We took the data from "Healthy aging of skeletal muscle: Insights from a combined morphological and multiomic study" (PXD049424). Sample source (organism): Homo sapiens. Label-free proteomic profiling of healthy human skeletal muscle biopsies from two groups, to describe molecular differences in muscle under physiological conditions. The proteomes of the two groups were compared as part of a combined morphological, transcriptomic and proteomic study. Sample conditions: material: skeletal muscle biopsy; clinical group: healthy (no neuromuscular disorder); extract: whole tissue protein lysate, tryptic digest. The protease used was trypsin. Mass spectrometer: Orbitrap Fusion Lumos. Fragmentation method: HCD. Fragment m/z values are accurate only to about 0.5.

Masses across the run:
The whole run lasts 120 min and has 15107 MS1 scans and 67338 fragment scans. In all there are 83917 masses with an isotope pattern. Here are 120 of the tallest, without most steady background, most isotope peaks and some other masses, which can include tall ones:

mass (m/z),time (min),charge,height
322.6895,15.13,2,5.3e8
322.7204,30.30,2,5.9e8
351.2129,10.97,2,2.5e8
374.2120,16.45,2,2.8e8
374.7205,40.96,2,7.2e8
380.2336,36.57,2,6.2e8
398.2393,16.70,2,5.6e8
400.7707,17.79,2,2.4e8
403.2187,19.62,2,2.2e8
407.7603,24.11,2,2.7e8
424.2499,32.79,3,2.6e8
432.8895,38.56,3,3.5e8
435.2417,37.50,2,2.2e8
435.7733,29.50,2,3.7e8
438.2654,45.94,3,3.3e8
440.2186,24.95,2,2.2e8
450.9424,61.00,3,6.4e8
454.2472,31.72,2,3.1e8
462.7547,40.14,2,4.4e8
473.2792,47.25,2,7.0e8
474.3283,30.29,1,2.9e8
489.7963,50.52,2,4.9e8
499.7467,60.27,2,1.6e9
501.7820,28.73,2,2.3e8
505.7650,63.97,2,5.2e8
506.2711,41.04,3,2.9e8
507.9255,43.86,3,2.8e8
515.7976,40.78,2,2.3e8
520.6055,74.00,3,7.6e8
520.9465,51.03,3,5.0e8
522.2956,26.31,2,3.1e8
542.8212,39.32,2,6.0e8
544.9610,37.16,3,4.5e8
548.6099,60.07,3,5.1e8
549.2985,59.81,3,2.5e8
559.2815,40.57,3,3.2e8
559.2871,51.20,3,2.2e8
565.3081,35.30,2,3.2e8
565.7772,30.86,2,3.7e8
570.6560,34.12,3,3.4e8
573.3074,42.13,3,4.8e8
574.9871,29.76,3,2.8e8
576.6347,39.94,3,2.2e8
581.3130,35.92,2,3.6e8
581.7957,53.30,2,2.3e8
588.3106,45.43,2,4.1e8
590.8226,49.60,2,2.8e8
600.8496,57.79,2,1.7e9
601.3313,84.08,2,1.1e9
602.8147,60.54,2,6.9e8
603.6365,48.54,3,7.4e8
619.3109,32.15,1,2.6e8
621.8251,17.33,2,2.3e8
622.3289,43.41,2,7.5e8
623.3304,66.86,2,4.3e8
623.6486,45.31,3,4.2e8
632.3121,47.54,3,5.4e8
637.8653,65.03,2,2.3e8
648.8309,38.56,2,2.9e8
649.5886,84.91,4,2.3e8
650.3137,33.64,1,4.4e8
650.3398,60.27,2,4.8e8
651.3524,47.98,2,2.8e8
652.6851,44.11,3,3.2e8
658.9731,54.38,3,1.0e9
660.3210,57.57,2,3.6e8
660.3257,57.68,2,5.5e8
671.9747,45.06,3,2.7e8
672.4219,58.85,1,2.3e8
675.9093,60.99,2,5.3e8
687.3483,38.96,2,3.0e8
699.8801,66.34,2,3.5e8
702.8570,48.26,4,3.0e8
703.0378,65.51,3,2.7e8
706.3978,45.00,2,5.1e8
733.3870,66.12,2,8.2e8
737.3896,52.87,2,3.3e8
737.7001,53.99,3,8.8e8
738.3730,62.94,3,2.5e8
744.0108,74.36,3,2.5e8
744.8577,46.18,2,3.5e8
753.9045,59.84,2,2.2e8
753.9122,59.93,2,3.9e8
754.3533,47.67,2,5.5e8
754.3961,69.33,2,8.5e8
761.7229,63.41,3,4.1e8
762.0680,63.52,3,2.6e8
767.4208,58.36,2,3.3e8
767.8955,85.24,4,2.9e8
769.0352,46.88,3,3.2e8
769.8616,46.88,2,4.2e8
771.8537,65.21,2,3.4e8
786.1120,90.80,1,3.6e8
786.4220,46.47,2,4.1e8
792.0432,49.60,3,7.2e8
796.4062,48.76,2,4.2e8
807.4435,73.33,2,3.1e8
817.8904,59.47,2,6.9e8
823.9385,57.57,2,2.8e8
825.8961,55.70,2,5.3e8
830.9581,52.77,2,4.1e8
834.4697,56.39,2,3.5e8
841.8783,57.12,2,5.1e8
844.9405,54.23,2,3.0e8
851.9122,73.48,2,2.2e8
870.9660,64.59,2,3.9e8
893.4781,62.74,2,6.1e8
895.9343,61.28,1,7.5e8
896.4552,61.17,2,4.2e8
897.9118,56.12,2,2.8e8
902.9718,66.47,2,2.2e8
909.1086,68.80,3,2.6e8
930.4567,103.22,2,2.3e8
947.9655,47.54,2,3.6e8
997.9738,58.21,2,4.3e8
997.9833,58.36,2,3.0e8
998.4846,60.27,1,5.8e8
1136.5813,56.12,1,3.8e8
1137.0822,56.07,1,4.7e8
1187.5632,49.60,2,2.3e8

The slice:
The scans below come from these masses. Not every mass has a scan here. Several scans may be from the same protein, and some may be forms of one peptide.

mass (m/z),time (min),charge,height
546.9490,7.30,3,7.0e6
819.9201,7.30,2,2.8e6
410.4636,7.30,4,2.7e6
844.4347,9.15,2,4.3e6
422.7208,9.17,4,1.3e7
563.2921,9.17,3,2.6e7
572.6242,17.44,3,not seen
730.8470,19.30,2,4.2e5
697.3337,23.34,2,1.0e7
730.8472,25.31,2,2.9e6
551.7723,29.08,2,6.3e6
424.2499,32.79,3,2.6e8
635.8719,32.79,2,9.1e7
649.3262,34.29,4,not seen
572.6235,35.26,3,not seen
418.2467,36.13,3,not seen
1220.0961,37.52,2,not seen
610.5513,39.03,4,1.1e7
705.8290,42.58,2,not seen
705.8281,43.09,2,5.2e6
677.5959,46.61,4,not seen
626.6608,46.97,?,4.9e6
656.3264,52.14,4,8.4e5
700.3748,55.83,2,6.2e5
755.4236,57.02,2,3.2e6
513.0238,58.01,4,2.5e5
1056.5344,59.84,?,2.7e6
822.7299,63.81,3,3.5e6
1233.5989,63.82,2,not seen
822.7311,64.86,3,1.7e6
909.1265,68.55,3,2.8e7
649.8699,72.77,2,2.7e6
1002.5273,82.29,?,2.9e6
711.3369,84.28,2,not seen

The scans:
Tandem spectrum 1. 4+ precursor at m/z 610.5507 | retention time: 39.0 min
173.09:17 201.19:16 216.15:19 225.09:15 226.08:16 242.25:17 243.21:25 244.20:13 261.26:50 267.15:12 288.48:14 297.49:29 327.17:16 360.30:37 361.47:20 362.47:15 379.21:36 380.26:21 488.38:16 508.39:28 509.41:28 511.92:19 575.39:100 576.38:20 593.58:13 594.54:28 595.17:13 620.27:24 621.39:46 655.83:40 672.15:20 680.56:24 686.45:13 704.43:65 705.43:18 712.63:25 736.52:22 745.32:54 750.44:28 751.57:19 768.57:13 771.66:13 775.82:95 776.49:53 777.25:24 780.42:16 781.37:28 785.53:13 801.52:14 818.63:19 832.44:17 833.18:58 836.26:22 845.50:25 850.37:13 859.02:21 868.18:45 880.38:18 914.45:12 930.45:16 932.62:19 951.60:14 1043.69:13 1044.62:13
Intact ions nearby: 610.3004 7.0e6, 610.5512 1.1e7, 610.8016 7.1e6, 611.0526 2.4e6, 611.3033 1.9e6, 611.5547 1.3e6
Identified fragments:
575.39	y5
775.82	b13++ or y20+++
704.43	y6
745.32	y13++
261.26	y2
621.39	b5
868.18	b15++
360.30	y3
379.21	b3
750.44	b6
508.39	b4
243.21	y2-H2O
680.56	y12++
859.02	b15-H2O++
576.38	y5 isotope
932.62	b16++
705.43	y6 isotope
242.25	b2
832.44	b14++
780.42	y14++
488.38	y4
288.48	y5++
686.45	y6-H2O
Rank 1: LQHELEEAEERADIAESQVNK isolated at M+1
Assignment confidence: low
Not ruled out: LQHELEEAEERADIAESQ[Deamidated]VNK, very low
From: Myosin-1 (MYH1, P12882) (or a close relative), if the peptide is right

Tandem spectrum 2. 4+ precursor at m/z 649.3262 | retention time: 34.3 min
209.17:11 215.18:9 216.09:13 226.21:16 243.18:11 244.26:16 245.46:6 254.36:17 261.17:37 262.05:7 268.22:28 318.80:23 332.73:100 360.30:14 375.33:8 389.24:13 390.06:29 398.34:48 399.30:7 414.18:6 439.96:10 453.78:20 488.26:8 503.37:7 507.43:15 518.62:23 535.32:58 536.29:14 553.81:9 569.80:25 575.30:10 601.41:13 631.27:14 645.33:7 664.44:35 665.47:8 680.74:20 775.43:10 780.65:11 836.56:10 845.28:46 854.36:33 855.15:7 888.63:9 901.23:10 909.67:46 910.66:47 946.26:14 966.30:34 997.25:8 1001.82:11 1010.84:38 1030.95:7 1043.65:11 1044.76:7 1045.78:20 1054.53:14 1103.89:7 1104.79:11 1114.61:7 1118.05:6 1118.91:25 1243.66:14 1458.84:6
Identified fragments:
332.73	b5++
535.32	b4
398.34	b3
910.66	b15++
845.28	y15++
909.67	y16++
1010.84	b17++
261.17	y2
664.44	b5
966.30	y17++
854.36	b14++
268.22	b4++
569.80	b14+++
518.62	b8++
453.78	b7++
680.74	y12++
244.26	y2-NH3
631.27	b16+++
360.30	y3
946.26	b16++
536.29	b4 isotope
389.24	b6++
243.18	y2-H2O
780.65	y14++
575.30	y5
775.43	y7
888.63	y8
553.81	b9++
665.47	b5 isotope
488.26	y4
1030.95	y18++
399.30	b3 isotope
1118.05	b19++
Rank 1: RIQHELEEAEERADIAESQVNK
Assignment confidence: very high
Not ruled out: n/a
From: Myosin-1 (MYH1, P12882)

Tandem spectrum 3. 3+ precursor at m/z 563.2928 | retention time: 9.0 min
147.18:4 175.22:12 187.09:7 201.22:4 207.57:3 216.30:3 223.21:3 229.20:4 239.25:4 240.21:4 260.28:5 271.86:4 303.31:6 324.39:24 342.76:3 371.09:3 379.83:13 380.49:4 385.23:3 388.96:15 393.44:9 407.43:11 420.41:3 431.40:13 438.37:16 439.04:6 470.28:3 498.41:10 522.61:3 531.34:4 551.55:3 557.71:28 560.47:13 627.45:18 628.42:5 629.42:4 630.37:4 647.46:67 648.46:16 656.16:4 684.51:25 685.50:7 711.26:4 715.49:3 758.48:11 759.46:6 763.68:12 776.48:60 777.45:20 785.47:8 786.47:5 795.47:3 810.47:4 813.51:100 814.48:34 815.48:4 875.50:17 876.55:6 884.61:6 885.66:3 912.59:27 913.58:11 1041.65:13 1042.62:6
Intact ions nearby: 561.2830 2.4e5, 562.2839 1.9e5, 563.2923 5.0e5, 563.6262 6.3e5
Identified fragments:
813.51	b7
647.46	y5
776.48	y6
814.48	b7 isotope
557.71	prec-H2O+++
912.59	b8
684.51	b6
324.39	y5++
777.45	y6 isotope
627.45	b5
875.50	y7
438.37	y7++
648.46	y5 isotope
388.96	y6++
560.47	y4
1041.65	b9
431.40	y3
175.22	y1
758.48	y6-H2O
913.58	b8 isotope
407.43	b7++
498.41	b4
685.50	b6 isotope
1042.62	b9 isotope
876.55	y7 isotope
303.31	y2
628.42	b5 isotope
630.37	y5-NH3
239.25	b2-NH3
531.34	y9++
385.23	b3
342.76	b6++
216.30	y3++
Rank 1: VRELEGEVESEQKR
Assignment confidence: very high
Not ruled out: n/a
From: Myosin-1 (MYH1, P12882) (or a close relative)

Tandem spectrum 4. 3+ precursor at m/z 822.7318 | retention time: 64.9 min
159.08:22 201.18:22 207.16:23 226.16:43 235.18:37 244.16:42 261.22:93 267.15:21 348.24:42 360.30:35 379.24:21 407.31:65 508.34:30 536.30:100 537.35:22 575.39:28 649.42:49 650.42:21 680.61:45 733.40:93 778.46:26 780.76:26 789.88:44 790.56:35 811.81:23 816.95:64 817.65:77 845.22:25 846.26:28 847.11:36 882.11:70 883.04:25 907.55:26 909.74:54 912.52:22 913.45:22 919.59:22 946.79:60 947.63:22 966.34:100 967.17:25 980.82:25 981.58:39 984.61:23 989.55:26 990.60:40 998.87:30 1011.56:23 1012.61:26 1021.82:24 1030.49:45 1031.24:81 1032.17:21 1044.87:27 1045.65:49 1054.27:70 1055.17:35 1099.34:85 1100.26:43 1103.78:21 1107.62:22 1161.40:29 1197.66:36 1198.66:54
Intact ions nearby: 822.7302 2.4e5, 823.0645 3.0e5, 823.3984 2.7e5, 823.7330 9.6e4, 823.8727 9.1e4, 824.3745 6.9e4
Identified fragments:
536.30	b4
966.34	y17++
261.22	y2
733.40	y19+++
1099.34	y19++
882.11	b15++
1054.27	b18++
407.31	b3
816.95	prec-H2O+++
946.79	b16++
909.74	y16++
649.42	b5
1030.49	y18++
680.61	y12++
789.88	b13++
360.30	y3
846.26	b14++
575.39	y5
907.55	b7
780.76	y14++
778.46	b6
845.22	y15++
1107.62	b9
537.35	b4 isotope
379.24	a3
650.42	b5 isotope
1103.78	b19++
Rank 1: [Formyl]-LQHELEEAEERADIAESQVNK
Assignment confidence: low
Not ruled out: [Formyl]-IQHELEEAEERADIAESQVNK, low
From: Myosin-1 (MYH1, P12882) (or a close relative)

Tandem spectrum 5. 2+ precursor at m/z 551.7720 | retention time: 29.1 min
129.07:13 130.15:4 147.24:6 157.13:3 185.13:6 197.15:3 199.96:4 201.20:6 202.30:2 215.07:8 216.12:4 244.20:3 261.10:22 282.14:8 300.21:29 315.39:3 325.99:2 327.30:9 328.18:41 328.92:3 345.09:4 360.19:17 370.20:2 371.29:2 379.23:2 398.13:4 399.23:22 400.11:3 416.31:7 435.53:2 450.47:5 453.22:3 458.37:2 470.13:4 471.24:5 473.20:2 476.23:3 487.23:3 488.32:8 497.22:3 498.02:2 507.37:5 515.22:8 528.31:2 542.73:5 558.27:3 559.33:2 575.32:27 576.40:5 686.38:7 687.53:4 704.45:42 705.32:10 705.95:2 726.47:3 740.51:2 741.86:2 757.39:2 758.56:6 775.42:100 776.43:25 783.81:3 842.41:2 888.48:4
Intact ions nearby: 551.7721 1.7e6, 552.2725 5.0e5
Against scan 2, this peptide measures about 1491.75 Da lighter. Shared peaks include scan 2's y2, y3, y4, y5, y7 and y8.
Identified fragments:
775.42	y7
704.45	y6
328.18	b3
300.21	a3
575.32	y5
776.43	y7 isotope
261.10	y2
399.23	b4
360.19	y3
129.07	y1-H2O
705.32	y6 isotope
488.32	y4
215.07	b2
686.38	y6-H2O
147.24	y1
471.24	y4-NH3
576.40	y5 isotope
687.53	y6-H2O isotope
888.48	y8
197.15	b2-H2O
244.20	y2-NH3
558.27	y5-NH3
400.11	b4 isotope
842.41	b8
757.39	y7-H2O
528.31	b5
371.29	a4
Rank 1: [Formyl]-ADIAESQVNK
Assignment confidence: high
Not ruled out: n/a
From: Myosin-1 (MYH1, P12882) (or a close relative)

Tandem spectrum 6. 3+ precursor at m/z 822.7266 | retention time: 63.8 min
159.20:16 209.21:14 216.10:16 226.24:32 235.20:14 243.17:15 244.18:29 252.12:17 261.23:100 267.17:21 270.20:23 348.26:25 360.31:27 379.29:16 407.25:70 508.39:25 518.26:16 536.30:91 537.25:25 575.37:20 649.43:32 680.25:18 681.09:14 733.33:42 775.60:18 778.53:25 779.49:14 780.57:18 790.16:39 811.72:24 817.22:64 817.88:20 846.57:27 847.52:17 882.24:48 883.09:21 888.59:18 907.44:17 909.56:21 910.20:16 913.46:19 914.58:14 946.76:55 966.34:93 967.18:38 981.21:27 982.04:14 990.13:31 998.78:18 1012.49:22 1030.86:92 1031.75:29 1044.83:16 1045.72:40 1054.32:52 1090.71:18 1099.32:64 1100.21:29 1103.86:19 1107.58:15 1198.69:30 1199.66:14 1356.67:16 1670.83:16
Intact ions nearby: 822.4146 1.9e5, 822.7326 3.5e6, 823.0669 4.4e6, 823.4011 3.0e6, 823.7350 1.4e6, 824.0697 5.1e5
Identified fragments:
261.23	y2
966.34	y17++
1030.86	y18++
536.30	b4
407.25	b3
1099.32	y19++
946.76	b16++
1054.32	b18++
882.24	b15++
733.33	y19+++
790.16	b13++
649.43	b5
990.13	b17++
244.18	y2-NH3
981.21	b17-H2O++
846.57	b14++
360.31	y3
778.53	b6
537.25	b4 isotope
270.20	b2
909.56	y16++
575.37	y5
1103.86	b19++
888.59	y8
680.25	y12++
780.57	y14++
775.60	y7
252.12	b2-H2O
907.44	b7
518.26	b4-H2O
379.29	a3
1670.83	y15-H2O
243.17	y2-H2O
1107.58	b9
779.49	b6 isotope
Rank 1: [Formyl]-LQHELEEAEERADIAESQVNK
Assignment confidence: low
Not ruled out: [Formyl]-IQHELEEAEERADIAESQVNK, low
From: Myosin-1 (MYH1, P12882) (or a close relative)

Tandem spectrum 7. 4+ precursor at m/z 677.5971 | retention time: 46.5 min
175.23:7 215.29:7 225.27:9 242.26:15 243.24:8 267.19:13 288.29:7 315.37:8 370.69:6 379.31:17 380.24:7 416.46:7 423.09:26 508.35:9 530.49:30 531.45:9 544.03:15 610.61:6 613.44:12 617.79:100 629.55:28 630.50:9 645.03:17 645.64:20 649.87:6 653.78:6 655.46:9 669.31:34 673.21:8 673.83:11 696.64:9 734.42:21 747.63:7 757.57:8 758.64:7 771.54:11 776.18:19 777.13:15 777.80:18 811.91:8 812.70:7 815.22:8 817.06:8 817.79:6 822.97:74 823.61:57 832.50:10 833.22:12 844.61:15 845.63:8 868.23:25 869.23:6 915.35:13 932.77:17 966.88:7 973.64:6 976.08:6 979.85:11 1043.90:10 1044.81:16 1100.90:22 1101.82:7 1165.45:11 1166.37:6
Identified fragments:
822.97	y21+++
823.61	b14-H2O++
530.49	y4
629.55	y5
423.09	y7++
868.23	b15++
1100.90	y19++
734.42	y19+++
776.18	b13++
379.31	b3
932.77	b16++
242.26	b2
544.03	y14+++
844.61	y7
915.35	y16++
1165.45	y20++
979.85	y17++
832.50	b14++
696.64	y18+++
531.45	y4 isotope
225.27	b2-NH3
508.35	b4
630.50	y5 isotope
845.63	y7 isotope
815.22	y14++
757.57	y6
315.37	y5++
288.29	y2
416.46	y3
175.23	y1
973.64	y8
976.08	b17++
Rank 1: LQHELEEAEERADIAESQVNKLR
Assignment confidence: low
Not ruled out: IQHELEEAEERADIAESQVNKLR, low
From: Myosin-1 (MYH1, P12882) (or a close relative)

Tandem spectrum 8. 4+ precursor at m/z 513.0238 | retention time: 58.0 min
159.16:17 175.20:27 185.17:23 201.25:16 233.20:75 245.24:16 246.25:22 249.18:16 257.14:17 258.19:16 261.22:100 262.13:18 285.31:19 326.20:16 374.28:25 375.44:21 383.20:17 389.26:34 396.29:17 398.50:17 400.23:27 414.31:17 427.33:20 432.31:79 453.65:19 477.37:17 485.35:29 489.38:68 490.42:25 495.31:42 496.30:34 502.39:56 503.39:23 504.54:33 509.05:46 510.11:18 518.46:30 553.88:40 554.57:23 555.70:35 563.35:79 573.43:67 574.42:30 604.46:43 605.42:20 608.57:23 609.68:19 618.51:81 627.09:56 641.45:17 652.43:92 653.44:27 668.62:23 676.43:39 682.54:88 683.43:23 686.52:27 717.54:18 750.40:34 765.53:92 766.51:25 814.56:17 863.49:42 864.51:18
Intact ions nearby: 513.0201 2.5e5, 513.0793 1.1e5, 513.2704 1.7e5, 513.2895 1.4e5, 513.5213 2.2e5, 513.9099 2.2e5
Identified fragments:
261.22	y3
682.54	b11++
618.51	b10++
573.43	y6
502.39	y5
553.88	b9++
389.26	y4
518.46	b8++
574.42	y6 isotope
485.35	y5-NH3
686.52	y7 or y13++
503.39	y5 isotope
814.56	y8
257.14	b2
396.29	b6++
Rank 1: [Formyl]-DLQHRLDEAEQLALKGGK
Assignment confidence: low
Not ruled out: [Formyl]-DLQHRLDEAEQIALKGGK, low
From: Myosin-1 (MYH1, P12882) (or a close relative), if the peptide is right

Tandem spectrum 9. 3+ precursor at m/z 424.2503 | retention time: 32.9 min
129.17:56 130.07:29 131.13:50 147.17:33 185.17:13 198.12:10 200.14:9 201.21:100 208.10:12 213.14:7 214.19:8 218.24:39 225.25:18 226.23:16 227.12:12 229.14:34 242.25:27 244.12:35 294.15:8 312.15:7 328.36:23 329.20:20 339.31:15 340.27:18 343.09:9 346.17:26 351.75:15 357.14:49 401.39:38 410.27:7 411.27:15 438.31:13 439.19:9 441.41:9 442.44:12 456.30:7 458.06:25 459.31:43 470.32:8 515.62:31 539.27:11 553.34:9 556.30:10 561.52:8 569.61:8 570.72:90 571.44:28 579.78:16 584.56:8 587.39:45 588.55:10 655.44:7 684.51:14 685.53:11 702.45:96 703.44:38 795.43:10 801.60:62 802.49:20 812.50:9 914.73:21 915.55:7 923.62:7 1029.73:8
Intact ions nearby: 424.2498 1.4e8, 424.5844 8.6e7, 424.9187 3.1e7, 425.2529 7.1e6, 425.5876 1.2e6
Identified fragments:
702.45	y6
801.60	y7
129.17	y1-H2O
357.14	b3
587.39	y5
459.31	y4
218.24	y2
703.44	y6 isotope
401.39	y7++
147.17	y1
515.62	y9++
242.25	b2
346.17	y3
458.06	y8++
914.73	y8
802.49	y7 isotope
225.25	b2-NH3
340.27	b3-NH3
579.78	y10++
351.75	y6++
339.31	b3-H2O
684.51	b6
588.55	y5 isotope
200.14	y2-H2O
441.41	y4-H2O
812.50	b7
1029.73	y9
214.19	a2
294.15	y5++
470.32	b4
915.55	y8 isotope
Rank 1: LQDLVDKLQAK
Assignment confidence: very high
Not ruled out: n/a
From: Myosin-1 (MYH1, P12882) (or a close relative)

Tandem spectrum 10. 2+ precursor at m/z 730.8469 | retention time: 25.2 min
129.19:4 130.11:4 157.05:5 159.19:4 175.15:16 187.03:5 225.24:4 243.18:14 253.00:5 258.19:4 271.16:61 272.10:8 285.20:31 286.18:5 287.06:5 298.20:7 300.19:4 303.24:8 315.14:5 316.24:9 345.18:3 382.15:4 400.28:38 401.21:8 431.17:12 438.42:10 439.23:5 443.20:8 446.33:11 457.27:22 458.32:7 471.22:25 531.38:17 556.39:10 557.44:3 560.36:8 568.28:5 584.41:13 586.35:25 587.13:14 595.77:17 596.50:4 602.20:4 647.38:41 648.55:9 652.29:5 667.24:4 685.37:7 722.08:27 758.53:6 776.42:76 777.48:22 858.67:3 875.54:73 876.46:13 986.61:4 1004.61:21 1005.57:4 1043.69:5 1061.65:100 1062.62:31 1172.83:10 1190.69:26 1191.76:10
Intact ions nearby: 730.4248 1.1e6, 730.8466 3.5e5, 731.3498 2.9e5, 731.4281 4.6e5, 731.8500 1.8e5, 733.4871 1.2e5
Against scan 3, the neutral mass is about 227.18 Da lighter. Shared peaks include that scan's y1, y2, y4, y5, y6, y7, y7++ and y9++. Shifted by that mass: scan 3's b4 to 271.16 (b2 here), b5 to 400.28 (b3 here), b6 to 457.27 (b4 here), b7 to 586.35 (b5 here), b8 to 685.37 (b6 here).
Identified fragments:
1061.65	y9
776.42	y6
875.54	y7
271.16	b2
647.38	y5
400.28	b3
1062.62	y9 isotope
285.20	y2-H2O
722.08	prec-H2O++
1190.69	y10
586.35	b5
777.48	y6 isotope
457.27	b4
1004.61	y8
531.38	y9++
595.77	y10++
175.15	y1
243.18	a2
876.46	y7 isotope
438.42	y7++
1191.76	y10 isotope
648.55	y5 isotope
303.24	y2
401.21	b3 isotope
560.36	y4
458.32	b4 isotope
685.37	b6
758.53	y6-H2O
568.28	b5-H2O
1043.69	y9-H2O
1005.57	y8 isotope
382.15	b3-H2O
986.61	y8-H2O
Rank 1: [Formyl]-ELEGEVESEQKR
Assignment confidence: high
Not ruled out: n/a
From: Myosin-1 (MYH1, P12882) (or a close relative)

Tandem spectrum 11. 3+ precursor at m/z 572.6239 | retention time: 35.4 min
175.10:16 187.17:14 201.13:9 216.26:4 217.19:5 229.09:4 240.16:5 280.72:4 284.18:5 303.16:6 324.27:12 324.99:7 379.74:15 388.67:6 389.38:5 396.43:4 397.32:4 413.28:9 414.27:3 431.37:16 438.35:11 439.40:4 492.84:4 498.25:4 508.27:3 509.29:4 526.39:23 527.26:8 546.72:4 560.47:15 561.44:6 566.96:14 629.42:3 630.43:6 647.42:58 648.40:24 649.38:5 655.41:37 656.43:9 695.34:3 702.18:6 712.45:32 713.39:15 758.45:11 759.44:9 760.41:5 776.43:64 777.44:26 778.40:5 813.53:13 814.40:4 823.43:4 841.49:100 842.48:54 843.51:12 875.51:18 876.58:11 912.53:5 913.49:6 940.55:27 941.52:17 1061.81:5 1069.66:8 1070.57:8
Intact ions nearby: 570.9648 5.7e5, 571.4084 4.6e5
Relative to scan 3, the neutral mass is about 27.99 Da heavier. The peaks in common include scan 3's y3, y3++, y4, y5, y5++, y6, y7 and y7++. Moved by the same mass: scan 3's b3 to 413.28, b4 to 526.39, b5 to 655.41, b6 to 712.45, b7 to 841.49.
Identified fragments:
841.49	b7
776.43	y6
647.42	y5
842.48	b7 isotope
655.41	b5
712.45	b6
940.55	b8
777.44	y6 isotope
648.40	y5 isotope
526.39	b4
875.51	y7
941.52	b8 isotope
431.37	y3
175.10	y1
713.39	b6 isotope
560.47	y4
566.96	prec-H2O+++
324.27	y5++
758.45	y6-H2O
876.58	y7 isotope
438.35	y7++
413.28	b3
656.43	b5 isotope
1069.66	b9
527.26	b4 isotope
303.16	y2
561.44	y4 isotope
630.43	y5-NH3
284.18	b2
216.26	y3++
280.72	y4++
823.43	b7-H2O
508.27	b4-H2O
414.27	b3 isotope
695.34	b6-NH3
629.42	y5-H2O
Rank 1: [Formyl]-VRELEGEVESEQKR
Assignment confidence: high
Not ruled out: n/a
From: Myosin-1 (MYH1, P12882) (or a close relative)

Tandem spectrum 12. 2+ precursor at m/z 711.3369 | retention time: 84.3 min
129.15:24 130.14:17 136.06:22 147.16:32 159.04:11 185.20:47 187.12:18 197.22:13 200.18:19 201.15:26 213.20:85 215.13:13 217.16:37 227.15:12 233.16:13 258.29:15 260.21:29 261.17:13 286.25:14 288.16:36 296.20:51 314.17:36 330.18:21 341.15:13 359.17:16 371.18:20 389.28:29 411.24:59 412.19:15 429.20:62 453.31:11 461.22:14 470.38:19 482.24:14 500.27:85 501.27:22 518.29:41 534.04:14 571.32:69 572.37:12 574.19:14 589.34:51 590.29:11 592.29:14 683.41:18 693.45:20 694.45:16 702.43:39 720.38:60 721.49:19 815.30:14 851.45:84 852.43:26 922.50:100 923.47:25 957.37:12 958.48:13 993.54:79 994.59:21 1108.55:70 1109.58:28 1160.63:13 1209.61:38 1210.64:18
Identified fragments:
922.50	y8
500.27	b5
213.20	b2
851.45	y7
993.54	y9
1108.55	y10
571.32	b6
429.20	b4
720.38	y6
411.24	b4-H2O
589.34	y5
296.20	b3-H2O
185.20	a2
518.29	y4
1209.61	y11
314.17	b3
147.16	y1
389.28	y3
260.21	y2
1109.58	y10 isotope
852.43	y7 isotope
923.47	y8 isotope
129.15	y1-H2O
994.59	y9 isotope
721.49	y6 isotope
1210.64	y11 isotope
412.19	b4-H2O isotope
482.24	b5-H2O
286.25	a3
815.30	b8-H2O
590.29	y5 isotope
Rank 1: [Formyl]-AITDAAMMAEELK
Assignment confidence: high
Not ruled out: n/a
From: Myosin-1 (MYH1, P12882) (or a close relative)

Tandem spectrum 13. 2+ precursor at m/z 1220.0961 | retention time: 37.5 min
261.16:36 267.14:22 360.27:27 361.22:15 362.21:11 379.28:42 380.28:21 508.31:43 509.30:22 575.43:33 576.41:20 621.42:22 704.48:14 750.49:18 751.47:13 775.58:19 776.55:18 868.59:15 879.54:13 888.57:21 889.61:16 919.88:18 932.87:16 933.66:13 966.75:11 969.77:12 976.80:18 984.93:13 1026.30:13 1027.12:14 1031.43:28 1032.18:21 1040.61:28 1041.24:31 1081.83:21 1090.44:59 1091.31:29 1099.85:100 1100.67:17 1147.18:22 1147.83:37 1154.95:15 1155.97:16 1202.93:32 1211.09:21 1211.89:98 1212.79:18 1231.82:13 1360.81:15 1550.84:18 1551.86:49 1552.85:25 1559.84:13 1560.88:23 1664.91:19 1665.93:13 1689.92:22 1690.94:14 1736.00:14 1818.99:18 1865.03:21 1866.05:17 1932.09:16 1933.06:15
Identified fragments: none
Rank 1: no peptide assigned

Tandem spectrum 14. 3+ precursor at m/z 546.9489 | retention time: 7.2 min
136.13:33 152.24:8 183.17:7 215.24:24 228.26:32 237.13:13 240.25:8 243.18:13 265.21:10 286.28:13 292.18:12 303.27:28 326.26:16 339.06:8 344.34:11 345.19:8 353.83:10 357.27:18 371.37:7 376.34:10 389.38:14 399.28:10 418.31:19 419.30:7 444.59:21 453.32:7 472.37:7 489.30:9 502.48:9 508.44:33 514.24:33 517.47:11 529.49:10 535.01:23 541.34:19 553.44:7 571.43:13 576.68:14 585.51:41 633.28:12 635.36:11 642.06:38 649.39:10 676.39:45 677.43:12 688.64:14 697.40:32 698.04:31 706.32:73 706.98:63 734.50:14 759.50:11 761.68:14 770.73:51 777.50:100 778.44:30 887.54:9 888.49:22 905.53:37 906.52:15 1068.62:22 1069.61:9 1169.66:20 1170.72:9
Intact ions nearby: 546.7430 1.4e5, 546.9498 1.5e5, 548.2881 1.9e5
Identified fragments:
777.50	y6
706.32	y11++
770.73	y12++
676.39	y5
585.51	y9++
642.06	y10++
905.53	y7
514.24	y12+++
136.13	imm Y
228.26	b2
778.44	y6 isotope
303.27	y2
535.01	y8++
888.49	y7-NH3
1068.62	y8
1169.66	y9
541.34	prec-H2O+++
418.31	y3
357.27	b3
906.52	y7 isotope
389.38	y6++
734.50	b6
571.43	b5
286.28	y2-NH3 or b5++
677.43	y5 isotope
887.54	y7-H2O
1170.72	y9 isotope
1069.61	y8 isotope
152.24	y2++
553.44	b5-H2O
Rank 1: VKELTYQTEEDRK
Assignment confidence: very high
Not ruled out: n/a
From: Myosin-1 (MYH1, P12882) (or a close relative)

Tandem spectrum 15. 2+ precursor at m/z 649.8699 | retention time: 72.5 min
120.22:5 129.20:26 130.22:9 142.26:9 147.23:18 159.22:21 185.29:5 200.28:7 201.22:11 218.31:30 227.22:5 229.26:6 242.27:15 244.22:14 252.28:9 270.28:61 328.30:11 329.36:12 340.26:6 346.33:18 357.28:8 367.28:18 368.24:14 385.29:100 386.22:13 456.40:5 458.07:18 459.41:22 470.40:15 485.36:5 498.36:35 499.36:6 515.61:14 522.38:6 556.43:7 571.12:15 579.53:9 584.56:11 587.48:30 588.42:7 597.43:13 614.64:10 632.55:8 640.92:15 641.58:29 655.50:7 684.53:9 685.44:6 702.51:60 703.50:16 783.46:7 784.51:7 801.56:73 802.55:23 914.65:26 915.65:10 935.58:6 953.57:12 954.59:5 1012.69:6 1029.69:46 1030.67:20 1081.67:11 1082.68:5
Compared with scan 9, the neutral mass is about 28.00 Da heavier. The peaks in common include scan 9's y4, y5, y6, y7, y8, y8++, y9 and y9++. Moved by the same mass: that scan's b2 to 270.28, b3 to 385.29, b4 to 498.36.
Identified fragments:
385.29	b3
801.56	y7
270.28	b2
702.51	y6
1029.69	y9
498.36	b4
218.31	y2
587.48	y5
914.65	y8
129.20	y1-H2O
802.55	y7 isotope
459.41	y4
1030.67	y9 isotope
367.28	b3-H2O
458.07	y8++
346.33	y3
147.23	y1
703.50	y6 isotope
242.27	a2
470.40	a4
640.92	prec-H2O++
515.61	y9++
386.22	b3 isotope
597.43	b5
953.57	b8
329.36	y3-NH3
201.22	y2-NH3
1081.67	b9
328.30	y3-H2O
915.65	y8 isotope
579.53	y10++ or b5-H2O
684.53	y6-H2O
142.26	b1
252.28	b2-H2O
357.28	a3
588.42	y5 isotope
200.28	y2-H2O
935.58	b8-H2O
499.36	b4 isotope
1012.69	y9-NH3
1082.68	b9 isotope
954.59	b8 isotope
Rank 1: [Formyl]-LQDLVDKLQAK
Assignment confidence: high
Not ruled out: n/a
From: Myosin-1 (MYH1, P12882) (or a close relative)

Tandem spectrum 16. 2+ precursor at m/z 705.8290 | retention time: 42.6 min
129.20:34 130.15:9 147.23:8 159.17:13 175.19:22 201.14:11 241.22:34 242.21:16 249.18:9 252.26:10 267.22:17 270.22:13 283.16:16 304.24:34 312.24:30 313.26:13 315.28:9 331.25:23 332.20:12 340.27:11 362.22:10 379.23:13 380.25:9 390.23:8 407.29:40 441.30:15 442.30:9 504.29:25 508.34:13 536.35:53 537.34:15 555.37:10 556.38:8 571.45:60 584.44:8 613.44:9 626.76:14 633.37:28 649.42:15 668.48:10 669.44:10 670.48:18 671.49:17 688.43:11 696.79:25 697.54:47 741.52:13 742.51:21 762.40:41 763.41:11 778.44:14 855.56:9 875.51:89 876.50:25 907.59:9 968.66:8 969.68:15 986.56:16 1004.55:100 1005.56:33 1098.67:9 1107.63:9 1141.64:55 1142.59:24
Identified fragments:
1004.55	y8
875.51	y7
571.45	y9++
1141.64	y9
536.35	b4
762.40	y6
407.29	b3
304.24	y2
1005.56	y8 isotope
633.37	y5
876.50	y7 isotope
696.79	prec-H2O++
504.29	y4
1142.59	y9 isotope
175.19	y1
986.56	y8-H2O
649.42	b5
537.34	b4 isotope
778.44	b6
270.22	b2
379.23	a3
508.34	a4
763.41	y6 isotope
252.26	b2-H2O
907.59	b7
1107.63	b9
390.23	b3-NH3
Rank 1: [Formyl]-LQHELEEAEER
Assignment confidence: low
Not ruled out: [Formyl]-IQHELEEAEER, low
From: Myosin-1 (MYH1, P12882) (or a close relative)

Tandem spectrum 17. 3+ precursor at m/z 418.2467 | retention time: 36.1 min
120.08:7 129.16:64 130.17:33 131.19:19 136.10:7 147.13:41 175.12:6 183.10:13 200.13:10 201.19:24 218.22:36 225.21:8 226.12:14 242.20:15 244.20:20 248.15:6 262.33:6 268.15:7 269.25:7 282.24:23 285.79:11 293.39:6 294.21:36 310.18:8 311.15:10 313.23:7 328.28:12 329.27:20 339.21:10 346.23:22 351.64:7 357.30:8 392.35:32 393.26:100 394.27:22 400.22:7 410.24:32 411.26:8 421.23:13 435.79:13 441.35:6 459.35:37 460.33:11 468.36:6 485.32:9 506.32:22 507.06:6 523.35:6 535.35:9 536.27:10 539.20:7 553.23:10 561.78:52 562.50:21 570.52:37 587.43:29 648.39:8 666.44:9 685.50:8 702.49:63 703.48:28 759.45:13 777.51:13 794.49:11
Identified fragments: none
Rank 1: no confident match

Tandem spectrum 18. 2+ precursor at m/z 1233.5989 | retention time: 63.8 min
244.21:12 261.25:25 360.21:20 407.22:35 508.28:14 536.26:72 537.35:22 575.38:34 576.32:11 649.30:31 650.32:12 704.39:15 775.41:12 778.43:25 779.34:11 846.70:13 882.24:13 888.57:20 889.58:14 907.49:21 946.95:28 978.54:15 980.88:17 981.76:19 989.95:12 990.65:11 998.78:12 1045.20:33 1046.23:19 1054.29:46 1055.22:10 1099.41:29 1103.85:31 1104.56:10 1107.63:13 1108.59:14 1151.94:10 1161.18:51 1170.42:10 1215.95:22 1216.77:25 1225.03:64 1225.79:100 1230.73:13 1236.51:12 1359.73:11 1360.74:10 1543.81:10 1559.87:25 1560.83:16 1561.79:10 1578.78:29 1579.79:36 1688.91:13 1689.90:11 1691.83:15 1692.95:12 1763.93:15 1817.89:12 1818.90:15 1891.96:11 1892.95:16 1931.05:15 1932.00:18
Identified fragments:
536.26	b4
1225.03	prec-H2O++
1054.29	b18++
1579.79	b13 isotope
407.22	b3
575.38	y5
1045.20	b18-H2O++
1103.85	b19++
649.30	b5
1578.78	b13
1099.41	y19++
1559.87	y14
261.25	y2
778.43	b6
537.35	b4 isotope
907.49	b7
360.21	y3
888.57	y8
1932.00	y17 isotope
1892.95	b16 isotope
1560.83	y14 isotope
1818.90	y16 isotope
1691.83	b14
1931.05	y17
978.54	b8
704.39	y6
889.58	y8 isotope
508.28	a4
1230.73	y11
1107.63	b9
1688.91	y15
846.70	b14++
1817.89	y16
650.32	b5 isotope
775.41	y7
244.21	y2-NH3
1236.51	b10
1692.95	b14 isotope
1891.96	b16
576.32	y5 isotope
1359.73	y12
1689.90	y15 isotope
779.34	b6 isotope
1360.74	y12 isotope
Rank 1: [Formyl]-LQHELEEAEERADIAESQVNK
Assignment confidence: low
Not ruled out: [Formyl]-IQHELEEAEERADIAESQVNK, low
From: Myosin-1 (MYH1, P12882) (or a close relative)

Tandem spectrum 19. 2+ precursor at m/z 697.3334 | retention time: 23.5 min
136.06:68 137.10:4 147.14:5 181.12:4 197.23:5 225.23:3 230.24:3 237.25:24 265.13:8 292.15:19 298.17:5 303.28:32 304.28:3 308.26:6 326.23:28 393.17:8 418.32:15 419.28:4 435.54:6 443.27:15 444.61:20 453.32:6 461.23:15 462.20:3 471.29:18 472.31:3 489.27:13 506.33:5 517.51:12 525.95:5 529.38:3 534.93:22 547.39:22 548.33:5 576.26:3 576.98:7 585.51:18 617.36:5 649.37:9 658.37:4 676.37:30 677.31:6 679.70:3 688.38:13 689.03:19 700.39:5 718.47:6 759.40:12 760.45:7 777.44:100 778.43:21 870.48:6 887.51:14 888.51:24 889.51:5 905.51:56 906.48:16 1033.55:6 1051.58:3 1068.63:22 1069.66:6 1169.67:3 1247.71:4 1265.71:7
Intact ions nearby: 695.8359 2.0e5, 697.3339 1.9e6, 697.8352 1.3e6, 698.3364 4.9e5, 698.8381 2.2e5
Identified fragments: none
Rank 1: not identified

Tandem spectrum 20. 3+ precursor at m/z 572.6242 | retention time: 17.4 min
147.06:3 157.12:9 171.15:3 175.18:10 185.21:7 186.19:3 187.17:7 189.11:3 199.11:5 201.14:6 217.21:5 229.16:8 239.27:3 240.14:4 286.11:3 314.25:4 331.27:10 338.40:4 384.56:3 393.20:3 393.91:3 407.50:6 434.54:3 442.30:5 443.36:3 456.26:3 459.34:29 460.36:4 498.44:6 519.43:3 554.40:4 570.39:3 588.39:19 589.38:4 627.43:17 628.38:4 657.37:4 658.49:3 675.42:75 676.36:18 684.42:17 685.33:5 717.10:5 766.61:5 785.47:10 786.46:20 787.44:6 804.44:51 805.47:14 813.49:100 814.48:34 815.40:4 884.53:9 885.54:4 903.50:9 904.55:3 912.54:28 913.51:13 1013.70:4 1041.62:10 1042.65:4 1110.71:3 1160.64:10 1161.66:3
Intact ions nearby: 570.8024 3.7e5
Against scan 3, the neutral mass is about 27.99 Da heavier. Shared peaks include that scan's b4, b5, b6, b7, b8, b9 and y1. Shifted by that mass: that scan's y2 to 331.27, y3 to 459.34, y4 to 588.39, y5 to 675.42, y6 to 804.44.
Identified fragments:
813.49	b7
675.42	y5
804.44	y6
814.48	b7 isotope
459.34	y3
912.54	b8
786.46	y6-H2O
588.39	y4
676.36	y5 isotope
627.43	b5
684.42	b6
805.47	y6 isotope
913.51	b8 isotope
785.47	a7
175.18	y1
1041.62	b9
331.27	y2
157.12	y1-H2O
903.50	y7
884.53	a8
498.44	b4
442.30	y3-NH3
685.33	b6 isotope
460.36	y3 isotope
1042.65	b9 isotope
589.38	y4 isotope
628.38	b5 isotope
904.55	y7 isotope
570.39	y4-H2O
239.27	b2-NH3
Rank 1: VRELEGEVESEQK[Formyl]R
Assignment confidence: high
Not ruled out: n/a
From: Myosin-1 (MYH1, P12882) (or a close relative)

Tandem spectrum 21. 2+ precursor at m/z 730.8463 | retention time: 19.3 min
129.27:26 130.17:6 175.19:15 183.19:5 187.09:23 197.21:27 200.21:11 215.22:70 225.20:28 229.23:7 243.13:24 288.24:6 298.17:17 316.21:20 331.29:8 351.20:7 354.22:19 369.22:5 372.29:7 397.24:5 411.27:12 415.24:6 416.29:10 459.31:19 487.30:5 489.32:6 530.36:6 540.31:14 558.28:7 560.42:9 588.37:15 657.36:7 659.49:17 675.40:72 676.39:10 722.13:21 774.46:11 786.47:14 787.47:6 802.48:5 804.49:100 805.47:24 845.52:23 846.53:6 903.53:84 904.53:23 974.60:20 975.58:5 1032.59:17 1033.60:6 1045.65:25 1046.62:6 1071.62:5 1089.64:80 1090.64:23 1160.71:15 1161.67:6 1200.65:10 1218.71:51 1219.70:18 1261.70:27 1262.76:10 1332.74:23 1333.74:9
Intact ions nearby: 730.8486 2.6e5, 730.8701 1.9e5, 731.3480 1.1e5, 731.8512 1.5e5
Relative to scan 20, this peptide measures about 255.17 Da lighter. Shared peaks include that scan's y1, y2, y3, y4, y5, y6 and y7. Shifted by that mass: scan 20's b4 to 243.13 (b2 here), b5 to 372.29 (b3 here), b7 to 558.28 (b5 here), b9 to 786.47 (b7 here).
Identified fragments:
804.49	y6
903.53	y7
1089.64	y9
675.40	y5
215.22	a2
1218.71	y10
225.20	b2-H2O
805.47	y6 isotope
243.13	b2
1090.64	y9 isotope
904.53	y7 isotope
722.13	prec-H2O++
459.31	y3
354.22	b3-H2O
1219.70	y10 isotope
1032.59	y8
588.37	y4
175.19	y1
786.47	b7
540.31	b5-H2O
411.27	b4-H2O
676.39	y5 isotope
1200.65	y10-H2O
331.29	y2
558.28	b5
372.29	b3
530.36	a5
1033.60	y8 isotope
1071.62	y9-H2O
Rank 1: ELEGEVESEQK[Formyl]R
Assignment confidence: high
Not ruled out: n/a
From: Myosin-1 (MYH1, P12882) (or a close relative)

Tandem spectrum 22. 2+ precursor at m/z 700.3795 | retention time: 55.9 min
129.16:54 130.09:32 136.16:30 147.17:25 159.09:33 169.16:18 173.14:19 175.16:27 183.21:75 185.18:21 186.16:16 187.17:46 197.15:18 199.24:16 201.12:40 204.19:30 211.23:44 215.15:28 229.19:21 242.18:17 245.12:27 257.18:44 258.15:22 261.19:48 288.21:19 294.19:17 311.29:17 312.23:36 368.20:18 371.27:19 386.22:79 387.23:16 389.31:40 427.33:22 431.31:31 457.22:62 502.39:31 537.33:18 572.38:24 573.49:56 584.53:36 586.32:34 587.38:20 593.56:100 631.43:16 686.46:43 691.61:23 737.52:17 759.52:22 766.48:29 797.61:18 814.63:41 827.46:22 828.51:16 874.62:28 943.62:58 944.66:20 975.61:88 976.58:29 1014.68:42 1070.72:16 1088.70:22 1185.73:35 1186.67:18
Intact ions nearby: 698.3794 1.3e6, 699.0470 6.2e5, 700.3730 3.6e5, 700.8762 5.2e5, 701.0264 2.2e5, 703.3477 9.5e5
Identified fragments:
386.22	b3
457.22	b4
943.62	y9
573.49	y6
129.16	y1-H2O
261.19	y3
257.18	b2
686.46	y7
1014.68	y10
814.63	y8
389.31	y4
586.32	b5
502.39	y5
204.19	y2
147.17	y1
572.38	y11++
691.61	prec-H2O++
827.46	b7
229.19	a2
944.66	y9 isotope
371.27	y4-H2O
368.20	b3-H2O
387.23	b3 isotope
Rank 1: [Formyl]-LDEAEQLALKGGK
Assignment confidence: low
Not ruled out: [Formyl]-LDEAEQIALKGGK, low
From: Myosin-1 (MYH1, P12882) (or a close relative)

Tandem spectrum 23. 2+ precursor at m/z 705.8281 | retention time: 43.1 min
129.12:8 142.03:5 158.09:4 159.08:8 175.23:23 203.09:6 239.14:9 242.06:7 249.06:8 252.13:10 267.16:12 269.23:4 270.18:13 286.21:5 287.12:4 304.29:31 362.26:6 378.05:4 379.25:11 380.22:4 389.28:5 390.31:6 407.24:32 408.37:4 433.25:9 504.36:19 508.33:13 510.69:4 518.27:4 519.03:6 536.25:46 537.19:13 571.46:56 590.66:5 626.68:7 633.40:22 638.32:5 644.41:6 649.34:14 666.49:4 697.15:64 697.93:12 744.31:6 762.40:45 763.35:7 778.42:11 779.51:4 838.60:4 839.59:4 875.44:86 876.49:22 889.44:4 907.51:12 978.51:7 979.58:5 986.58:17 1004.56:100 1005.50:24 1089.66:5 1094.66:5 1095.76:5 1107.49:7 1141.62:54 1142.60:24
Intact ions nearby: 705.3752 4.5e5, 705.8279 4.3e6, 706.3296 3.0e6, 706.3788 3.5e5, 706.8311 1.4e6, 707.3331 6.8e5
Identified fragments:
1004.56	y8
875.44	y7
697.15	prec-H2O++
571.46	y9++
1141.62	y9
536.25	b4
762.40	y6
407.24	b3
304.29	y2
1005.50	y8 isotope
1142.60	y9 isotope
175.23	y1
876.49	y7 isotope
633.40	y5
504.36	y4
986.58	y8-H2O
649.34	b5
270.18	b2
508.33	a4
537.19	b4 isotope
907.51	b7
379.25	a3
778.42	b6
252.13	b2-H2O
433.25	y3
763.35	y6 isotope
978.51	b8
1107.49	b9
390.31	b3-NH3
744.31	y6-H2O
389.28	b3-H2O
286.21	y2-H2O
142.03	b1
979.58	b8 isotope
1089.66	b9-H2O
779.51	b6 isotope
518.27	b4-H2O
158.09	y1-NH3
408.37	b3 isotope
889.44	b7-H2O
Rank 1: [Formyl]-LQHELEEAEER
Assignment confidence: low
Not ruled out: [Formyl]-IQHELEEAEER, low
From: Myosin-1 (MYH1, P12882) (or a close relative)

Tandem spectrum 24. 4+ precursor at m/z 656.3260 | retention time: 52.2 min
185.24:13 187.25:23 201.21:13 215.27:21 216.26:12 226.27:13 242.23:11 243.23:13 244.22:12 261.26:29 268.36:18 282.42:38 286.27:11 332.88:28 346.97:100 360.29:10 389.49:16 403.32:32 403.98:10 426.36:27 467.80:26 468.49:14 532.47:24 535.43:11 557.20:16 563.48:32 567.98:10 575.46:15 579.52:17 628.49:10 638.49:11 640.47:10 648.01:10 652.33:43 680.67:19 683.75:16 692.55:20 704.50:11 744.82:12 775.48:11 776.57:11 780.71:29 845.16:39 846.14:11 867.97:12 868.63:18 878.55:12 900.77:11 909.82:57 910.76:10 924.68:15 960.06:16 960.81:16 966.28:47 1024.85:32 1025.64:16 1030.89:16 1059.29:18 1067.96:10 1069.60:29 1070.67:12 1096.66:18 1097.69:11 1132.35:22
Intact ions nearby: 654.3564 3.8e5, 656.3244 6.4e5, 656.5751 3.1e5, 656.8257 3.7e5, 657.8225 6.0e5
Relative to scan 2, the neutral mass is about 28.00 Da heavier. The peaks in common include scan 2's y5, y7, y12++, y14++, y15++, y16++, y17++ and y18++. Shifted by that mass, divided by the ion's charge: scan 2's b3 to 426.36, b4 to 563.48, b4++ to 282.42, b5 to 692.55, b5++ to 346.97.
Identified fragments:
346.97	b5++
909.82	y16++
966.28	y17++
845.16	y15++
282.42	b4++
1024.85	b17++
563.48	b4
403.32	b6++
261.26	y2
780.71	y14++
426.36	b3
532.47	b8++
1132.35	b19++
692.55	b5
680.67	y12++
1059.29	b18-H2O++
960.06	b16++
1030.89	y18++
924.68	b15++
575.46	y5
243.23	y2-H2O
185.24	b1
867.97	b14++
775.48	y7
704.50	y6
567.98	b9++
360.29	y3
Rank 1: [Formyl]-RIQHELEEAEERADIAESQVNK
Assignment confidence: moderate
Not ruled out: n/a
From: Myosin-1 (MYH1, P12882), if the peptide is right

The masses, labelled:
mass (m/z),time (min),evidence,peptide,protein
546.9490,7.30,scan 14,VKELTYQTEEDRK,MYH1 (or a close relative)
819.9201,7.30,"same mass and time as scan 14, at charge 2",VKELTYQTEEDRK,MYH1 (or a close relative)
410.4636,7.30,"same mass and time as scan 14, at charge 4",VKELTYQTEEDRK,MYH1 (or a close relative)
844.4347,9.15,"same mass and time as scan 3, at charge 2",VRELEGEVESEQKR,MYH1 (or a close relative)
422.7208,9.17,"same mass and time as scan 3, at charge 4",VRELEGEVESEQKR,MYH1 (or a close relative)
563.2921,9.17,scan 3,VRELEGEVESEQKR,MYH1 (or a close relative)
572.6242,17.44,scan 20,VRELEGEVESEQK[Formyl]R,MYH1 (or a close relative)
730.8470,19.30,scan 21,ELEGEVESEQK[Formyl]R,MYH1 (or a close relative)
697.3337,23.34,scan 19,unassigned,-
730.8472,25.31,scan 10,[Formyl]-ELEGEVESEQKR,MYH1 (or a close relative)
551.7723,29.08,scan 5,[Formyl]-ADIAESQVNK,MYH1 (or a close relative)
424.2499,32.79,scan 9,LQDLVDKLQAK,MYH1 (or a close relative)
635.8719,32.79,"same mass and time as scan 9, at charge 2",LQDLVDKLQAK,MYH1 (or a close relative)
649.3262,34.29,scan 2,RIQHELEEAEERADIAESQVNK,MYH1
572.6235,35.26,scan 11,[Formyl]-VRELEGEVESEQKR,MYH1 (or a close relative)
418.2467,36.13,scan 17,unassigned,-
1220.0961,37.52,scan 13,unassigned,-
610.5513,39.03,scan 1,LQHELEEAEERADIAESQVNK isolated at M+1 (uncertain),"MYH1 (or a close relative), if the peptide is right"
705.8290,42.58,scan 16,[Formyl]-LQHELEEAEER (I or L uncertain),MYH1 (or a close relative)
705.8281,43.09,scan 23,[Formyl]-LQHELEEAEER (I or L uncertain),MYH1 (or a close relative)
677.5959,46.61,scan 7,LQHELEEAEERADIAESQVNKLR (I or L uncertain),MYH1 (or a close relative)
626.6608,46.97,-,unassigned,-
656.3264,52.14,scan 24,[Formyl]-RIQHELEEAEERADIAESQVNK (uncertain),"MYH1, if the peptide is right"
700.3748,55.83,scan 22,[Formyl]-LDEAEQLALKGGK (I or L uncertain),MYH1 (or a close relative)
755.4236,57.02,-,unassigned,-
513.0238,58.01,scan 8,[Formyl]-DLQHRLDEAEQLALKGGK (only a guess),"MYH1 (or a close relative), if the peptide is right"
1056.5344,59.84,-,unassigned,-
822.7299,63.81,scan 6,[Formyl]-LQHELEEAEERADIAESQVNK (I or L uncertain),MYH1 (or a close relative)
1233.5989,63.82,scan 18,[Formyl]-LQHELEEAEERADIAESQVNK (I or L uncertain),MYH1 (or a close relative)
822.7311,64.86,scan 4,[Formyl]-LQHELEEAEERADIAESQVNK (I or L uncertain),MYH1 (or a close relative)
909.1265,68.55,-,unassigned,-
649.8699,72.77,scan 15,[Formyl]-LQDLVDKLQAK,MYH1 (or a close relative)
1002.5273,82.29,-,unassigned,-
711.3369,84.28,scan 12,[Formyl]-AITDAAMMAEELK,MYH1 (or a close relative)

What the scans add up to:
- Scans 2, 3, 4, 5, 6, 7, 9, 10, 11, 12, 14, 15, 16, 18, 20, 21, 22 and 23: 11 peptides of Myosin-1 (MYH1, P12882). These scans cover residues 1762-1774, 1801-1813, 1823-1836, 1851-1863, 1868-1878 and 1902-1925 of its 1939 residues. 10 of the peptides could also come from a close relative. Scans 1, 8 and 24 may belong here too.